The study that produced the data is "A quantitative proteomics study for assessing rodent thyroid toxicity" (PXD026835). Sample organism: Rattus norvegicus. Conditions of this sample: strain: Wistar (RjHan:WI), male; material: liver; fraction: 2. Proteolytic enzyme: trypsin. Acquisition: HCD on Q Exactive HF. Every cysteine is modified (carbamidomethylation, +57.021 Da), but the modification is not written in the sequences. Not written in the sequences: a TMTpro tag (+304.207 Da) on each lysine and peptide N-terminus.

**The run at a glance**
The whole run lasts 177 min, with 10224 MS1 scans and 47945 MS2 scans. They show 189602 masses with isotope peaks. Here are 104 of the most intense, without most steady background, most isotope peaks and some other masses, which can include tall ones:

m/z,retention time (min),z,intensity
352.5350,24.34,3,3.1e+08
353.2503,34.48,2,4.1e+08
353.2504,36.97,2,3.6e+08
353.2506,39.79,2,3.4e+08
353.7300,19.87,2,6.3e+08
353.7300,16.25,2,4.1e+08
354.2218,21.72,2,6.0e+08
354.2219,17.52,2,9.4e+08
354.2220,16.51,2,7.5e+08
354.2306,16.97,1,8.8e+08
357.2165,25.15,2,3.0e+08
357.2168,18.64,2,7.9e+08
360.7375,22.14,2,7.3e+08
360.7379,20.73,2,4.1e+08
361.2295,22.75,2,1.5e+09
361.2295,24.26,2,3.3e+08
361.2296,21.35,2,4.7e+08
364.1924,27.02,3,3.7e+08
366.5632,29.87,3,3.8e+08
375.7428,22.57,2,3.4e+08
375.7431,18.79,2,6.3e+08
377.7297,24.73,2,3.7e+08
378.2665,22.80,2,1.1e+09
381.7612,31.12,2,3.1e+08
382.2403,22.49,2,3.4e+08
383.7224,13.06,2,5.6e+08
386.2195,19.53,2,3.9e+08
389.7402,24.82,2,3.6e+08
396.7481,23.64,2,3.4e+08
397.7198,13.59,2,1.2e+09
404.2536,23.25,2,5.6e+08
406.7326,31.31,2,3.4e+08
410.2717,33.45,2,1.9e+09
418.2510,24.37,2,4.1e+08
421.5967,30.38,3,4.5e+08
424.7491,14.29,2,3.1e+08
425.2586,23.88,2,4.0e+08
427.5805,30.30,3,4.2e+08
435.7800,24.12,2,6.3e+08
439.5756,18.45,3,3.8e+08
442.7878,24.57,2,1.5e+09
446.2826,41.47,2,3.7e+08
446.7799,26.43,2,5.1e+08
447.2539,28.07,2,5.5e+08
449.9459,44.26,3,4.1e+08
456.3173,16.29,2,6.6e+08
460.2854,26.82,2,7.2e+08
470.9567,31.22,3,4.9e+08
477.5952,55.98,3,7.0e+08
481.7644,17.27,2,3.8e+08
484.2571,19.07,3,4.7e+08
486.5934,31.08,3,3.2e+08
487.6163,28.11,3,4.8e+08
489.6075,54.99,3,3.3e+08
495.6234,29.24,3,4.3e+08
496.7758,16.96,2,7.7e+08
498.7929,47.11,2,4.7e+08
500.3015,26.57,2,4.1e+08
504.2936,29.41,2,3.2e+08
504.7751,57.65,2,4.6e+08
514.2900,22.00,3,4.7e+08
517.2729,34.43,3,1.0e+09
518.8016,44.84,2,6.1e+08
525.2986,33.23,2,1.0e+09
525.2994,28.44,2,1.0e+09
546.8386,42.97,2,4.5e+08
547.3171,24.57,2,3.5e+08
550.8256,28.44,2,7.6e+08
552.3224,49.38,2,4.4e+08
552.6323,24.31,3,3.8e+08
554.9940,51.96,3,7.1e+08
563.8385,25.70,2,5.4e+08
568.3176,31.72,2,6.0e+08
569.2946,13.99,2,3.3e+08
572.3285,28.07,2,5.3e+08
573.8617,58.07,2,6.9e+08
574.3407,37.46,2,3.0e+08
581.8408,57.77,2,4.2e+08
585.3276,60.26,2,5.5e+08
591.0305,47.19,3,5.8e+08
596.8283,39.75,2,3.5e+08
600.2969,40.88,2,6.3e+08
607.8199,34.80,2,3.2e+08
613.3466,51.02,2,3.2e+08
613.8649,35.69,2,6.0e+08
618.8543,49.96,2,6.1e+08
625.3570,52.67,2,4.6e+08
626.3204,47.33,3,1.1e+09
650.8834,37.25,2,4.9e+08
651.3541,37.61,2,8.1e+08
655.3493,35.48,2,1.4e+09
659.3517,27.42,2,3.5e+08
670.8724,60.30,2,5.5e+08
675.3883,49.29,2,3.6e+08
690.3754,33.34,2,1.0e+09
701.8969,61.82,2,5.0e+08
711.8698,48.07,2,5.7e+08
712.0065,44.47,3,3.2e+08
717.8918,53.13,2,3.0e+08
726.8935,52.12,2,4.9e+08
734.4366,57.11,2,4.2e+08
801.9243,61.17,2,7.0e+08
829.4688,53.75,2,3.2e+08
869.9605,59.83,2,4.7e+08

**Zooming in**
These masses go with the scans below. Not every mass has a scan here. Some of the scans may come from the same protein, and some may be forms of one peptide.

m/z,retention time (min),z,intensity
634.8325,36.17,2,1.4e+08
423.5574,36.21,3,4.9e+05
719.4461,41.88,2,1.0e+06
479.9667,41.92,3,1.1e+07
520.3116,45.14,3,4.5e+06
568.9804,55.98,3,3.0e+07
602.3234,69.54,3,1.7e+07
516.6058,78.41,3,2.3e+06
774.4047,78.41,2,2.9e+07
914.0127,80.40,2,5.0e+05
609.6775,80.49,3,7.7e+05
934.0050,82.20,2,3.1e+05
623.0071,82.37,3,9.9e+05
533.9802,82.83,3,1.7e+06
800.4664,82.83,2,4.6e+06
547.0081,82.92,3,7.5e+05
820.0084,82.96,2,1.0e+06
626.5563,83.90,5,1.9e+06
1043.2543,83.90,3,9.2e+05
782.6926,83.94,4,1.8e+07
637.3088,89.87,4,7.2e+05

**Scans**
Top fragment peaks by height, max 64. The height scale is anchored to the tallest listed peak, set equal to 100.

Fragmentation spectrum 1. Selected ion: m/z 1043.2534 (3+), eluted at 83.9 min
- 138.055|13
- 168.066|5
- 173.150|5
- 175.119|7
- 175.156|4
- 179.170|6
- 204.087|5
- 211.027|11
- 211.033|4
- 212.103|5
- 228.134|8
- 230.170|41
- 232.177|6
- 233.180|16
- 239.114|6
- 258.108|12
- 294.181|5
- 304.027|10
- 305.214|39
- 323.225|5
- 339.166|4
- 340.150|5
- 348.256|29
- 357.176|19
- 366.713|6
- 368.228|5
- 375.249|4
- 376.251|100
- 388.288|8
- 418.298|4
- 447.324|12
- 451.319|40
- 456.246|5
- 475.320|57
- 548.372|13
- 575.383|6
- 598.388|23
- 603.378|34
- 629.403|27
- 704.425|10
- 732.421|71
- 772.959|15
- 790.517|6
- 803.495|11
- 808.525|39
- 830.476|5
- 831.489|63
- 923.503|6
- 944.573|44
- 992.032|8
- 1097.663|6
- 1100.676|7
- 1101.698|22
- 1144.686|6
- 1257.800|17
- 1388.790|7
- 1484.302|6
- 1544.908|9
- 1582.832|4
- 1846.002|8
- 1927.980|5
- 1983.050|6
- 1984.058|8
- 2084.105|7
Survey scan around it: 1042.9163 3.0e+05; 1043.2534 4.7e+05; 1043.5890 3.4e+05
Top candidate: AVQEVLVTHGEDTADRPPVPIFK at M+1
Est. probability: 0.99
Runners-up: none found
From: Cytochrome P450 2D1 (Cyp2d1, P10633) (or a close relative)
Matched peaks: 228.134 [int(VQ)] | 239.114 [int(TH)] | 258.108 [int(QE)] | 294.181 [int(PPV)] | 305.214 [intact tag] | 339.166 [int(VQE-H2O)] | 348.256 [a1] | 357.176 [int(VQE)] | 376.251 [b1] | 447.324 [a2] | 451.319 [y1] | 456.246 [int(VQEV)] | 475.320 [b2] | 575.383 [a3] | 598.388 [y2] | 603.378 [b3] | 629.403 [y8²⁺] | 704.425 [a4] | 732.421 [b4] | 772.959 [y11²⁺] | 790.517 [y4-H2O] | 803.495 [a5] | 808.525 [y4] | 830.476 [y12²⁺] | 831.489 [b5] | 923.503 [y14²⁺] | 944.573 [b6] | 992.032 [y15²⁺] | 1101.698 [y7] | 1144.686 [b8] | 1257.800 [y8] | 1544.908 [y11] | 1582.832 [b12] | 1846.002 [y14] | 1983.050 [y15] | 1984.058 [y15+i] | 2084.105 [y16]

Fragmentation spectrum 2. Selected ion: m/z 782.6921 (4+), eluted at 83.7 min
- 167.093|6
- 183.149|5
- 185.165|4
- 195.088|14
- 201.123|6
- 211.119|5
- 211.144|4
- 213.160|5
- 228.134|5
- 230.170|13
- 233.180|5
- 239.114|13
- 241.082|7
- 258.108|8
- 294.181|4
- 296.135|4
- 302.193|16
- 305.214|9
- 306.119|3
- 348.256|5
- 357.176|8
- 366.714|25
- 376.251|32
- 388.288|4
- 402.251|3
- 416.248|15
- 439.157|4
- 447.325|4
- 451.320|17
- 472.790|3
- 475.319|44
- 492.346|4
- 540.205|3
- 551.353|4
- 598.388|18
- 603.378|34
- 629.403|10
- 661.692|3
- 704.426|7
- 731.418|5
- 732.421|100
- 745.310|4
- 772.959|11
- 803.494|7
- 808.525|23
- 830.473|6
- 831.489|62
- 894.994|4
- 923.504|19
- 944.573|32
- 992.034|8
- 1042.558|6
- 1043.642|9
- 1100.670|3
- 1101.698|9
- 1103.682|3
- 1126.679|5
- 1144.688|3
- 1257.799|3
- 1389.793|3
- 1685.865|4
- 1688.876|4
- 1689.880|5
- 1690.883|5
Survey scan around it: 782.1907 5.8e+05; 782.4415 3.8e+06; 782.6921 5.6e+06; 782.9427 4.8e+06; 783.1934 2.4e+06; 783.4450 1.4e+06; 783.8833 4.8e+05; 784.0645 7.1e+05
Top candidate: AVQEVLVTHGEDTADRPPVPIFK at M+1
Est. probability: 0.99
Runners-up: none found
From: Cytochrome P450 2D1 (Cyp2d1, P10633) (or a close relative)
Matched peaks: 167.093 [int(HG-CO)] | 183.149 [int(PI-CO)] | 185.165 [int(VL-CO)] | 195.088 [int(HG)] | 201.123 [int(VT)] | 211.119 [int(TH-CO)] | 211.144 [int(PI)] | 213.160 [int(VL)] | 228.134 [int(VQ)] | 239.114 [int(TH)] | 258.108 [int(QE)] | 294.181 [int(PPV)] | 296.135 [int(THG)] | 305.214 [intact tag] | 348.256 [a1] | 357.176 [int(VQE)] | 376.251 [b1] | 439.157 [int(HGED)] | 447.325 [a2] | 451.320 [y1] | 475.319 [b2] | 551.353 [y7²⁺] | 598.388 [y2] | 603.378 [b3] | 629.403 [y8²⁺] | 661.692 [y15³⁺] | 704.426 [a4] | 732.421 [b4] | 772.959 [y11²⁺] | 803.494 [a5] | 808.525 [y4] | 830.473 [y12²⁺] | 831.489 [b5] | 894.994 [y13²⁺] | 923.504 [y14²⁺] | 944.573 [b6] | 992.034 [y15²⁺] | 1042.558 [y16²⁺] | 1043.642 [b7] | 1101.698 [y7] | 1126.679 [b8-H2O] | 1144.688 [b8] | 1257.799 [y8]

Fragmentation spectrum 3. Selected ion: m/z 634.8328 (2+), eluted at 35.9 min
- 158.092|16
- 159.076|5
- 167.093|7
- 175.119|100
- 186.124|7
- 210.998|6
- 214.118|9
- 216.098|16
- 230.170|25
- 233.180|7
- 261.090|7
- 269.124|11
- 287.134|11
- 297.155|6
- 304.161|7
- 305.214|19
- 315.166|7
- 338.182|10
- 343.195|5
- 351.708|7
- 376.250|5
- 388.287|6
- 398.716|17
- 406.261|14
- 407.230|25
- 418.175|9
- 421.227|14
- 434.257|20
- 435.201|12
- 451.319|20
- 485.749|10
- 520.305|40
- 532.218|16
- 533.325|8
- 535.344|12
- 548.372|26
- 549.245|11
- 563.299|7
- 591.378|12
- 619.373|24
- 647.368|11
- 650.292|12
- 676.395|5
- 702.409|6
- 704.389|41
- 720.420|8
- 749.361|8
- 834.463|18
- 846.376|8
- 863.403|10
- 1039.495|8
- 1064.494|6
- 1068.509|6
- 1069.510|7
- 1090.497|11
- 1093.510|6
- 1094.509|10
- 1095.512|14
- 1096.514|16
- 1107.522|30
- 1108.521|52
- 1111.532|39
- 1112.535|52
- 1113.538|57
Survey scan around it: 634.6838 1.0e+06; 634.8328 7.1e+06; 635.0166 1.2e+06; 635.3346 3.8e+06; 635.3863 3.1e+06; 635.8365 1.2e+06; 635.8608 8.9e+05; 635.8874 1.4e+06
Top candidate: TNVTNMER
Est. probability: 0.98
Runners-up: none found
From: Retinol dehydrogenase 7 (Rdh7, P55006)
Matched peaks: 158.092 [y1-NH3] | 175.119 [y1] | 287.134 [y2-NH3] | 297.155 [int(NVT-H2O)] | 304.161 [y2] | 305.214 [intact tag] | 315.166 [int(NVT)] | 406.261 [b1] | 418.175 [y3-NH3] | 435.201 [y3] | 520.305 [b2] | 532.218 [y4-NH3] | 549.245 [y4] | 591.378 [a3] | 619.373 [b3] | 650.292 [y5] | 702.409 [b4-H2O] | 720.420 [b4] | 749.361 [y6] | 834.463 [b5] | 846.376 [y7-NH3] | 863.403 [y7]

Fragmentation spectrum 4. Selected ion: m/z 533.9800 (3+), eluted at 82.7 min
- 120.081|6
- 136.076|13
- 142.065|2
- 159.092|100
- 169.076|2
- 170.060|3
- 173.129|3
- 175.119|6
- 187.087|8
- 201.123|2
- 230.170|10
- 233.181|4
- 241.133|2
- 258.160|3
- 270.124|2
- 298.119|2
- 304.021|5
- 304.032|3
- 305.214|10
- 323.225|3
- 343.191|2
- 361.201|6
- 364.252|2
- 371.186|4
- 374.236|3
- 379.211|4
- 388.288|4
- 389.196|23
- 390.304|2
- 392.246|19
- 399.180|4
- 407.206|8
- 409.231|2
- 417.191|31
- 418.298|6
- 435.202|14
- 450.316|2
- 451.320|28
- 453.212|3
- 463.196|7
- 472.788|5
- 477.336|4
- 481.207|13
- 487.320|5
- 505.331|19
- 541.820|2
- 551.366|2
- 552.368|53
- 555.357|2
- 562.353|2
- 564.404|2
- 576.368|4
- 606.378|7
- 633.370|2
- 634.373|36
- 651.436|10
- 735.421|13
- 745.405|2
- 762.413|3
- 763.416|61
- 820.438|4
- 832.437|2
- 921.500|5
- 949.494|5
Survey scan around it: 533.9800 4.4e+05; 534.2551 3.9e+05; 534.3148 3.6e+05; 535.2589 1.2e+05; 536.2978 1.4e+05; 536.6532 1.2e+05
Top candidate: SLEEWVTK
Est. probability: 0.99
Runners-up: none found
From: Cytochrome P450 2D1 (Cyp2d1, P10633) (or a close relative)
Matched peaks: 159.092 [immonium W] | 173.129 [int(VT-CO)] | 201.123 [int(VT)] | 305.214 [intact tag] | 364.252 [a1] | 392.246 [b1] | 451.320 [y1] | 477.336 [a2] | 487.320 [b2-H2O] | 505.331 [b2] | 552.368 [y2] | 606.378 [a3] | 634.373 [b3] | 651.436 [y3] | 735.421 [a4] | 745.405 [b4-H2O] | 763.416 [b4] | 921.500 [a5] | 949.494 [b5]

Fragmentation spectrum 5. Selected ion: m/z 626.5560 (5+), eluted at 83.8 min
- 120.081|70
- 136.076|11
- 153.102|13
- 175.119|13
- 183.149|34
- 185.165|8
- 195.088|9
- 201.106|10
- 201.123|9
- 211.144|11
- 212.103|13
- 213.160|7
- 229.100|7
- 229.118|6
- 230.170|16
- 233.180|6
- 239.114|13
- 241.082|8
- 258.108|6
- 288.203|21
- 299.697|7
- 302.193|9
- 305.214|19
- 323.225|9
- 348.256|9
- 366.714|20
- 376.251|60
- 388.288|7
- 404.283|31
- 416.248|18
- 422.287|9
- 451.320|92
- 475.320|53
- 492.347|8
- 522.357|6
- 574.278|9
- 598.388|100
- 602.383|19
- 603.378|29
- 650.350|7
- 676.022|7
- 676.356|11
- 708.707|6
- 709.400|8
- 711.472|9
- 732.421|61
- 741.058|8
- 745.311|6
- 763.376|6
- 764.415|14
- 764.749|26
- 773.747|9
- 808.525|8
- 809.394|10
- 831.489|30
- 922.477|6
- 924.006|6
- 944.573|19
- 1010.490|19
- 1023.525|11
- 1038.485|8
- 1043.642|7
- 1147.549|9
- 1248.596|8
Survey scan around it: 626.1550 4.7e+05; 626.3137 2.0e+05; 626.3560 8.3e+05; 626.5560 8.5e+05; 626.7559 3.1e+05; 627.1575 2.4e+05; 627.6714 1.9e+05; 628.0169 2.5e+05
Top candidate: AVQEVLVTHGEDTADRPPVPIFK at M+2
Est. probability: 0.99
Runners-up: none found
From: Cytochrome P450 2D1 (Cyp2d1, P10633) (or a close relative)
Matched peaks: 120.081 [immonium F] | 183.149 [int(PI-CO)] | 185.165 [int(VL-CO)] | 195.088 [int(HG)] | 201.123 [int(VT)] | 211.144 [int(PI)] | 213.160 [int(VL)] | 229.118 [int(EV)] | 239.114 [int(TH)] | 258.108 [int(QE)] | 299.697 [y2²⁺] | 305.214 [intact tag] | 348.256 [a1] | 376.251 [b1] | 451.320 [y1] | 475.320 [b2] | 598.388 [y2] | 603.378 [b3] | 676.022 [b16³⁺] | 676.356 [b16³⁺+i] | 711.472 [y3] | 732.421 [b4] | 773.747 [b19³⁺] | 808.525 [y4] | 831.489 [b5] | 944.573 [b6] | 1043.642 [b7]

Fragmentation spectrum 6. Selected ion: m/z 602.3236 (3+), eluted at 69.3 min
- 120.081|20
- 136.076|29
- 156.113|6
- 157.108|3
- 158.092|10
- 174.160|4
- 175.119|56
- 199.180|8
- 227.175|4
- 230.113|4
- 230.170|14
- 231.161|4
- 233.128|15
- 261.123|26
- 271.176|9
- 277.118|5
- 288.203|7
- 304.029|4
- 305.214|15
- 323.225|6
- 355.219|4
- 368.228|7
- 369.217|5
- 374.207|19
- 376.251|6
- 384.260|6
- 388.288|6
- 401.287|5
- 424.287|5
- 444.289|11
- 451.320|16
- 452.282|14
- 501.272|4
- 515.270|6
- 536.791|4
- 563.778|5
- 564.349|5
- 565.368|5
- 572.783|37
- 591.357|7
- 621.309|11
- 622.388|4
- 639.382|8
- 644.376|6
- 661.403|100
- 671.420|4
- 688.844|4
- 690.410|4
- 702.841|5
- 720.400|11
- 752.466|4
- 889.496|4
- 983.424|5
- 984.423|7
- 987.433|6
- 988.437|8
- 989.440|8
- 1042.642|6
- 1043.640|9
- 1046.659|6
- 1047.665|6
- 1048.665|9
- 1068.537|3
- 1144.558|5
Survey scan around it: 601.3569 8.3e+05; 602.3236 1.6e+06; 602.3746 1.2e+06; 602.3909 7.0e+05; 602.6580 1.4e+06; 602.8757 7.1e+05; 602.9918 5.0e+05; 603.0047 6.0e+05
Top candidate: RFEYEDPYLIR
Est. probability: 0.99
Runners-up: none found
From: Cytochrome P450 2D1 (Cyp2d1, P10633) (or a close relative)
Matched peaks: 120.081 [immonium F] | 136.076 [immonium Y] | 157.108 [y1-H2O] | 158.092 [y1-NH3] | 175.119 [y1] | 199.180 [int(LI-CO)] | 227.175 [int(LI)] | 231.161 [b1²⁺] | 233.128 [int(PY-CO)] | 261.123 [int(PY)] | 271.176 [y2-NH3] | 277.118 [int(FE)] | 288.203 [y2] | 305.214 [intact tag] | 369.217 [b3²⁺] | 374.207 [int(PYL)] | 384.260 [y3-NH3] | 401.287 [y3] | 515.270 [b5²⁺] | 563.778 [b6-H2O²⁺] | 564.349 [y4] | 572.783 [b6²⁺] | 591.357 [b2-NH3] | 621.309 [b7²⁺] | 644.376 [y5-NH3] | 661.403 [y5] | 702.841 [b8²⁺] | 720.400 [b3-NH3] | 1068.537 [y8] | 1144.558 [b6]

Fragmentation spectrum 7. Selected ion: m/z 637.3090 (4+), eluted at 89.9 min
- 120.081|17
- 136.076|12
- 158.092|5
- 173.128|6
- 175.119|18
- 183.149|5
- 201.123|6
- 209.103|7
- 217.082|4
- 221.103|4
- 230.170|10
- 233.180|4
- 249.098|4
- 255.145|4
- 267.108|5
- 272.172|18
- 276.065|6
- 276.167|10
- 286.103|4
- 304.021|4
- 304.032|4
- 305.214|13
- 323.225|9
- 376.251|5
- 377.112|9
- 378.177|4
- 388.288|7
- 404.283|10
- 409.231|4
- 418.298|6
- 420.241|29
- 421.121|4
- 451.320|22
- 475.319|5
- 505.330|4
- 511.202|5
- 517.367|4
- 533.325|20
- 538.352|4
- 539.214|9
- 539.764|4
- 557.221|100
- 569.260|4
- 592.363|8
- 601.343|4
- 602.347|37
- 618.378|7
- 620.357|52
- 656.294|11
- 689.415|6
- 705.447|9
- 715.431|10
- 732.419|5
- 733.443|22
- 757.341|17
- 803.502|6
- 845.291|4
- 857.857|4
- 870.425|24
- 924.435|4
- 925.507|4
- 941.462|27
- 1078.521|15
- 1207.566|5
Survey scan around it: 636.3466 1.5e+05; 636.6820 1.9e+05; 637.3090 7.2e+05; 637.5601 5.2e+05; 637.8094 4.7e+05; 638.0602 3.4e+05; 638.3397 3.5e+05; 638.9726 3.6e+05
Top candidate: DLSLVTDCMEHALTSCHPR
Est. probability: 0.99
Runners-up: none found
From: Retinol dehydrogenase 7 (Rdh7, P55006) (or a close relative)
Matched peaks: 158.092 [y1-NH3] | 173.128 [int(LS-CO)] | 175.119 [y1] | 201.123 [int(LS)] | 209.103 [int(HA)] | 217.082 [int(TD)] | 249.098 [int(EH-H2O)] | 255.145 [y2-NH3] | 267.108 [int(EH)] | 272.172 [y2] | 276.065 [int(DC)] | 305.214 [intact tag] | 377.112 [int(TDC)] | 409.231 [y3] | 420.241 [b1] | 421.121 [int(CME)] | 505.330 [a2] | 533.325 [b2] | 539.764 [y9²⁺] | 569.260 [y4] | 592.363 [a3] | 602.347 [b3-H2O] | 620.357 [b3] | 656.294 [y5] | 705.447 [a4] | 715.431 [b4-H2O] | 733.443 [b4] | 757.341 [y6] | 857.857 [y14²⁺] | 870.425 [y7] | 924.435 [y8-NH3] | 941.462 [y8] | 1078.521 [y9] | 1207.566 [y10]

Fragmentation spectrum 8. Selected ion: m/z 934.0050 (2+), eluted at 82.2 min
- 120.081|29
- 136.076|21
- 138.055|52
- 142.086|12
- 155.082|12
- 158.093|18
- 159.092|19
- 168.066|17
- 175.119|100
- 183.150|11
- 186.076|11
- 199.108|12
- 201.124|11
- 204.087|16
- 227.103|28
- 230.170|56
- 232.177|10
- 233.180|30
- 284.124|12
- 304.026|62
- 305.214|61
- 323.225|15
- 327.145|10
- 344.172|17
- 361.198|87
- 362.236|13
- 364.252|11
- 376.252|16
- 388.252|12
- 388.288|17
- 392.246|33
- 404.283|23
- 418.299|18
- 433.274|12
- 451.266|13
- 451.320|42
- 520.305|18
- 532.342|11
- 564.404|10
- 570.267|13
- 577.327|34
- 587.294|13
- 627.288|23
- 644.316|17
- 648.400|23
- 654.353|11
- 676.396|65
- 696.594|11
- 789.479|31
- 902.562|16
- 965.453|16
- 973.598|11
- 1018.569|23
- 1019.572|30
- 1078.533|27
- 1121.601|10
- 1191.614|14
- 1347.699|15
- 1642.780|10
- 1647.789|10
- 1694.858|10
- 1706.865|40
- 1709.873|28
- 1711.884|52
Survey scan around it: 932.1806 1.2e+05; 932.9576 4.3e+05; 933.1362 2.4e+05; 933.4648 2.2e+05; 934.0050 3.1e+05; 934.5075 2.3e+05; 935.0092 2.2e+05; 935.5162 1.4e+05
Top candidate: SQGVILASYGPEWR
Est. probability: 0.99
Runners-up: none found
From: Cytochrome P450 2D1 (Cyp2d1, P10633)
Matched peaks: 136.076 [immonium Y] | 155.082 [int(GP)] | 158.093 [y1-NH3] | 159.092 [immonium W] | 175.119 [y1] | 199.108 [int(PE-CO)] | 227.103 [int(PE)] | 284.124 [int(GPE)] | 305.214 [intact tag] | 344.172 [y2-NH3] | 361.198 [y2] | 364.252 [a1] | 392.246 [b1] | 520.305 [b2] | 570.267 [y4-NH3] | 577.327 [b3] | 587.294 [y4] | 627.288 [y5-NH3] | 644.316 [y5] | 648.400 [a4] | 676.396 [b4] | 789.479 [b5] | 902.562 [b6] | 965.453 [y8] | 973.598 [b7] | 1078.533 [y9] | 1191.614 [y10] | 1347.699 [y12]

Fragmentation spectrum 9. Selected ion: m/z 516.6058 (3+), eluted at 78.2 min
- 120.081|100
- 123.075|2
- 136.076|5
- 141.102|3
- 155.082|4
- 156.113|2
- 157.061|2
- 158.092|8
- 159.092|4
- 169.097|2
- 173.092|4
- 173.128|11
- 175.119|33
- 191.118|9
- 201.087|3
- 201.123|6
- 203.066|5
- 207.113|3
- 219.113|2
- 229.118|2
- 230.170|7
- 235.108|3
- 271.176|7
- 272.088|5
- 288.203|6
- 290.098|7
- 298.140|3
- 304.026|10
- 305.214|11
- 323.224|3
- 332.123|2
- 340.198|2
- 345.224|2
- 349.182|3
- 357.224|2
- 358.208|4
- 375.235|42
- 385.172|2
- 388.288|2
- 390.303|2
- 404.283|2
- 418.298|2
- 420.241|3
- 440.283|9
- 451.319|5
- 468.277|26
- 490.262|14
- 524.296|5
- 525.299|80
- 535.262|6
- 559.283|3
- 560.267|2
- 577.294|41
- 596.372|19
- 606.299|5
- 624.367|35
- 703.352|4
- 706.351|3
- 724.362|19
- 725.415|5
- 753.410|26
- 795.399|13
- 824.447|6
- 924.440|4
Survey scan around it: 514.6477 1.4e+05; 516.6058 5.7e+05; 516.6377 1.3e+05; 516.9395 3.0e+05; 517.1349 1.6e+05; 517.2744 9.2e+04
Top candidate: YGVEAFSDSLR
Est. probability: 0.99
Runners-up: none found
From: Retinol dehydrogenase 7 (Rdh7, P55006) (or a close relative)
Matched peaks: 120.081 [immonium F] | 136.076 [immonium Y] | 158.092 [y1-NH3] | 173.092 [int(EA-CO)] | 173.128 [int(SL-CO)] | 175.119 [y1] | 191.118 [int(AF-CO)] | 201.087 [int(EA)] | 201.123 [int(SL)] | 203.066 [int(SD)] | 207.113 [int(FS-CO)] | 219.113 [int(AF)] | 229.118 [int(VE)] | 235.108 [int(FS)] | 271.176 [y2-NH3] | 272.088 [int(SDS-H2O)] | 288.203 [y2] | 290.098 [int(SDS)] | 305.214 [intact tag] | 357.224 [y3-H2O] | 358.208 [y3-NH3] | 375.235 [y3] | 440.283 [a1] | 468.277 [b1] | 490.262 [y4] | 525.299 [b2] | 559.283 [y5-H2O] | 560.267 [y5-NH3] | 577.294 [y5] | 596.372 [a3] | 624.367 [b3] | 706.351 [y6-H2O] | 724.362 [y6] | 725.415 [a4] | 753.410 [b4] | 795.399 [y7] | 824.447 [b5] | 924.440 [y8]

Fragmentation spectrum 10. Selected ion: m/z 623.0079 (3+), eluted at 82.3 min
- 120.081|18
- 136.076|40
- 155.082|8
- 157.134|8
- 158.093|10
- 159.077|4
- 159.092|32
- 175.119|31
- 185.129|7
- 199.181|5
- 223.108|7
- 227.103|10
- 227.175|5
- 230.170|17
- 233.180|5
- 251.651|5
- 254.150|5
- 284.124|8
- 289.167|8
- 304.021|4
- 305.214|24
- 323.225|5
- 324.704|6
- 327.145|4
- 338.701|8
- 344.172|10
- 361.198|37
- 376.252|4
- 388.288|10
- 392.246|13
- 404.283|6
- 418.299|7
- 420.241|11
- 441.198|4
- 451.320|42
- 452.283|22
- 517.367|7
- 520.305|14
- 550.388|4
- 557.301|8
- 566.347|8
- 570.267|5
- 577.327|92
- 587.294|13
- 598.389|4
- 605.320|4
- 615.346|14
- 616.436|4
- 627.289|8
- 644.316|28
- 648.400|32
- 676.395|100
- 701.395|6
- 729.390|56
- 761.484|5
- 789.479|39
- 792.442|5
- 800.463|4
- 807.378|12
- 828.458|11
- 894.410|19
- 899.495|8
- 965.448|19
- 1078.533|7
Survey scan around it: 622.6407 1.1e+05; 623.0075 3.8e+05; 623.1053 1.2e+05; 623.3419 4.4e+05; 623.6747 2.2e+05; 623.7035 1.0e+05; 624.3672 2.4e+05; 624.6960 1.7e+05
The same neutral mass as scan 8, in a different charge state and at about the same time. Shared peaks include scan 8's b4, b5, y1, y2, y4, y5, y8 and y9.
Top candidate: SQGVILASYGPEWR
Est. probability: 0.99
Runners-up: none found
From: Cytochrome P450 2D1 (Cyp2d1, P10633)
Matched peaks: 136.076 [immonium Y] | 155.082 [int(GP)] | 157.134 [int(LA-CO)] | 158.093 [y1-NH3] | 159.077 [int(AS)] | 159.092 [immonium W] | 175.119 [y1] | 185.129 [int(LA)] | 199.181 [int(IL-CO)] | 227.103 [int(PE)] | 227.175 [int(IL)] | 284.124 [int(GPE)] | 305.214 [intact tag] | 344.172 [y2-NH3] | 361.198 [y2] | 392.246 [b1] | 520.305 [b2] | 570.267 [y4-NH3] | 577.327 [b3] | 587.294 [y4] | 627.289 [y5-NH3] | 644.316 [y5] | 648.400 [a4] | 676.395 [b4] | 761.484 [a5] | 789.479 [b5] | 807.378 [y6] | 894.410 [y7] | 965.448 [y8] | 1078.533 [y9]

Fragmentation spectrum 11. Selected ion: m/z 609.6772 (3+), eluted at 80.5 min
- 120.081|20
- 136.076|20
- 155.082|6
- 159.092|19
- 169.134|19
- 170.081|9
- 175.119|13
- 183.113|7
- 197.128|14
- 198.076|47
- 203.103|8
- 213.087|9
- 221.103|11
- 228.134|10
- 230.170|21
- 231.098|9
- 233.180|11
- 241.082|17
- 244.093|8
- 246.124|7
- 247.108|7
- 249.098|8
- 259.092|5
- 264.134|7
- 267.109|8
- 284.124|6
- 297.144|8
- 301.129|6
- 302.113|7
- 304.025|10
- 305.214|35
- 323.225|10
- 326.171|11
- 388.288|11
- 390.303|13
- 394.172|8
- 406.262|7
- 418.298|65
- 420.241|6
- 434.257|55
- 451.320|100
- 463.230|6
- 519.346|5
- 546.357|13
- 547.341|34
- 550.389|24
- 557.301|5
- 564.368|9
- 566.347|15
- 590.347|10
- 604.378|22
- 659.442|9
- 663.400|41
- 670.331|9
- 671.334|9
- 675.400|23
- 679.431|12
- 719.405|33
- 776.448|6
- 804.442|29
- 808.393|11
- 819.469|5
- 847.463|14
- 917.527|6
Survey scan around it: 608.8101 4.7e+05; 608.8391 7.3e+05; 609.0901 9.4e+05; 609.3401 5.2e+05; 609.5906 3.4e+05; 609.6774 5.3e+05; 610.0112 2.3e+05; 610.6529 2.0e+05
Top candidate: LWDQATEEVK
Est. probability: 0.99
Runners-up: none found
From: Retinol dehydrogenase 7 (Rdh7, P55006)
Matched peaks: 159.092 [immonium W] | 305.214 [intact tag] | 390.303 [a1] | 418.298 [b1] | 451.320 [y1] | 550.389 [y2] | 604.378 [b2] | 679.431 [y3] | 719.405 [b3] | 819.469 [a4] | 847.463 [b4]

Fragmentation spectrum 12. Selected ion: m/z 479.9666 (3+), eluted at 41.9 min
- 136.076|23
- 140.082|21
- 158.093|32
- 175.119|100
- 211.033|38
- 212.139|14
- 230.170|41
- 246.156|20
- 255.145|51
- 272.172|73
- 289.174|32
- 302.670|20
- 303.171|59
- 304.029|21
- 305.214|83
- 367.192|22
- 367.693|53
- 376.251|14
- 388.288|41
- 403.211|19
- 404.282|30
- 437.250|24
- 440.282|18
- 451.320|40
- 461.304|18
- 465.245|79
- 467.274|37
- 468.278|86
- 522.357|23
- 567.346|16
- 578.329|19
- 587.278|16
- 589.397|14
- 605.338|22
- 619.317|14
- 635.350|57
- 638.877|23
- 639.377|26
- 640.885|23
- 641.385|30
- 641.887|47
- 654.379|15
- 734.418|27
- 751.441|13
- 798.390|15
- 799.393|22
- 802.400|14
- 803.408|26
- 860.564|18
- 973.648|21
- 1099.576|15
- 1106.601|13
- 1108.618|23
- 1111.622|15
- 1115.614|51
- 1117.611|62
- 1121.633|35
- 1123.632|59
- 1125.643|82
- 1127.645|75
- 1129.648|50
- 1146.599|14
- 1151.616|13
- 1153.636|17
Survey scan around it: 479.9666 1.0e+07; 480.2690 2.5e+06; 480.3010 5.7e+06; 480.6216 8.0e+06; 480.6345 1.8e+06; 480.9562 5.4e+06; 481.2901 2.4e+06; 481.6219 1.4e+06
Top candidate: CLGVKPR
Est. probability: 0.99
Runners-up: none found
From: Cytochrome P450 2D1 (Cyp2d1, P10633) (or a close relative)
Matched peaks: 158.093 [y1-NH3] | 175.119 [y1] | 255.145 [y2-NH3] | 272.172 [y2] | 305.214 [intact tag] | 437.250 [a1] | 465.245 [b1] | 578.329 [b2] | 589.397 [int(GVK)] | 635.350 [b3] | 734.418 [b4] | 860.564 [y5] | 973.648 [y6]

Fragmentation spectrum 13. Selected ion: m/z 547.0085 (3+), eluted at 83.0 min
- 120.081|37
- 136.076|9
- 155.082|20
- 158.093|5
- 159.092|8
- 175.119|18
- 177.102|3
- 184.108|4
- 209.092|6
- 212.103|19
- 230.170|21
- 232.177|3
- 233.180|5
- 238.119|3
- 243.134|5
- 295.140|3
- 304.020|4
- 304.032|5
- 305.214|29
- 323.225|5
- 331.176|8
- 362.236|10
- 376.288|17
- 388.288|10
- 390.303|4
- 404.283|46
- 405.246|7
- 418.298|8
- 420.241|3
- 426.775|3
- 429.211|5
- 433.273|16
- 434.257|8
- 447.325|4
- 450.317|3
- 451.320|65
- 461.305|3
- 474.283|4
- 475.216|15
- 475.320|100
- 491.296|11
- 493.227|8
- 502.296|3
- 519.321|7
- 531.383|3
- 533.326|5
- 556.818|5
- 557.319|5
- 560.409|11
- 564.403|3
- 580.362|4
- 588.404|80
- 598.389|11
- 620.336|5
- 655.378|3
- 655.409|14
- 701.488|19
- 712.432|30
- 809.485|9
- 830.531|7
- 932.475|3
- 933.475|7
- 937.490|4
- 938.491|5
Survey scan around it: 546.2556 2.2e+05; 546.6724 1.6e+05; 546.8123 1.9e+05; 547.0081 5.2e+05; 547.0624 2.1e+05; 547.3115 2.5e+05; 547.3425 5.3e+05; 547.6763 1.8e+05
Top candidate: VAIIEPGGFK
Est. probability: 0.99
Runners-up: none found
From: Retinol dehydrogenase 7 (Rdh7, P55006)
Matched peaks: 120.081 [immonium F] | 155.082 [int(PG)] | 212.103 [int(PGG)] | 243.134 [int(IE)] | 305.214 [intact tag] | 376.288 [a1] | 404.283 [b1] | 405.246 [y5²⁺] | 447.325 [a2] | 451.320 [y1] | 475.320 [b2] | 560.409 [a3] | 588.404 [b3] | 598.389 [y2] | 655.409 [y3] | 701.488 [b4] | 712.432 [y4] | 809.485 [y5] | 830.531 [b5]

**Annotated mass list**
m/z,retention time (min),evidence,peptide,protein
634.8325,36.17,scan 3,TNVTNMER,Rdh7
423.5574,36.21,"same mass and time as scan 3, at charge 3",TNVTNMER,Rdh7
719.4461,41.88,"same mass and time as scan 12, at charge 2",CLGVKPR,Cyp2d1 (or a close relative)
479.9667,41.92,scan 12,CLGVKPR,Cyp2d1 (or a close relative)
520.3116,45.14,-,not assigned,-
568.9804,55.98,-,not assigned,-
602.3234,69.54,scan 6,RFEYEDPYLIR,Cyp2d1 (or a close relative)
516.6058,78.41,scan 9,YGVEAFSDSLR,Rdh7 (or a close relative)
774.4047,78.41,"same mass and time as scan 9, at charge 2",YGVEAFSDSLR,Rdh7 (or a close relative)
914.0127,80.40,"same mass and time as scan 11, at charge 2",LWDQATEEVK,Rdh7
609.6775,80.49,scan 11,LWDQATEEVK,Rdh7
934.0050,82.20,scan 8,SQGVILASYGPEWR,Cyp2d1
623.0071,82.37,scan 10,SQGVILASYGPEWR,Cyp2d1
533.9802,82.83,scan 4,SLEEWVTK,Cyp2d1 (or a close relative)
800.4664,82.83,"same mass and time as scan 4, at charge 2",SLEEWVTK,Cyp2d1 (or a close relative)
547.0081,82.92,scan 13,VAIIEPGGFK,Rdh7
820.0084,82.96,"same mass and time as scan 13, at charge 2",VAIIEPGGFK,Rdh7
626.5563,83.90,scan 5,AVQEVLVTHGEDTADRPPVPIFK at M+2,Cyp2d1 (or a close relative)
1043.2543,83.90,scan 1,AVQEVLVTHGEDTADRPPVPIFK at M+1,Cyp2d1 (or a close relative)
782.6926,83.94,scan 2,AVQEVLVTHGEDTADRPPVPIFK at M+1,Cyp2d1 (or a close relative)
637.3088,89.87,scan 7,DLSLVTDCMEHALTSCHPR,Rdh7 (or a close relative)

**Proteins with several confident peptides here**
- Scans 1, 2, 4, 5, 6, 8, 10 and 12: 5 peptides of Cytochrome P450 2D1 (Cyp2d1, P10633). These scans cover residues 89-132, 151-158 and 197-207 of its 504 residues. 4 of the peptides could also come from a close relative.
- Scans 3, 7, 9, 11 and 13: 5 peptides of Retinol dehydrogenase 7 (Rdh7, P55006). These scans cover residues 181-191, 201-218, 226-235 and 260-278 of its 317 residues. 2 of the peptides could also come from a close relative.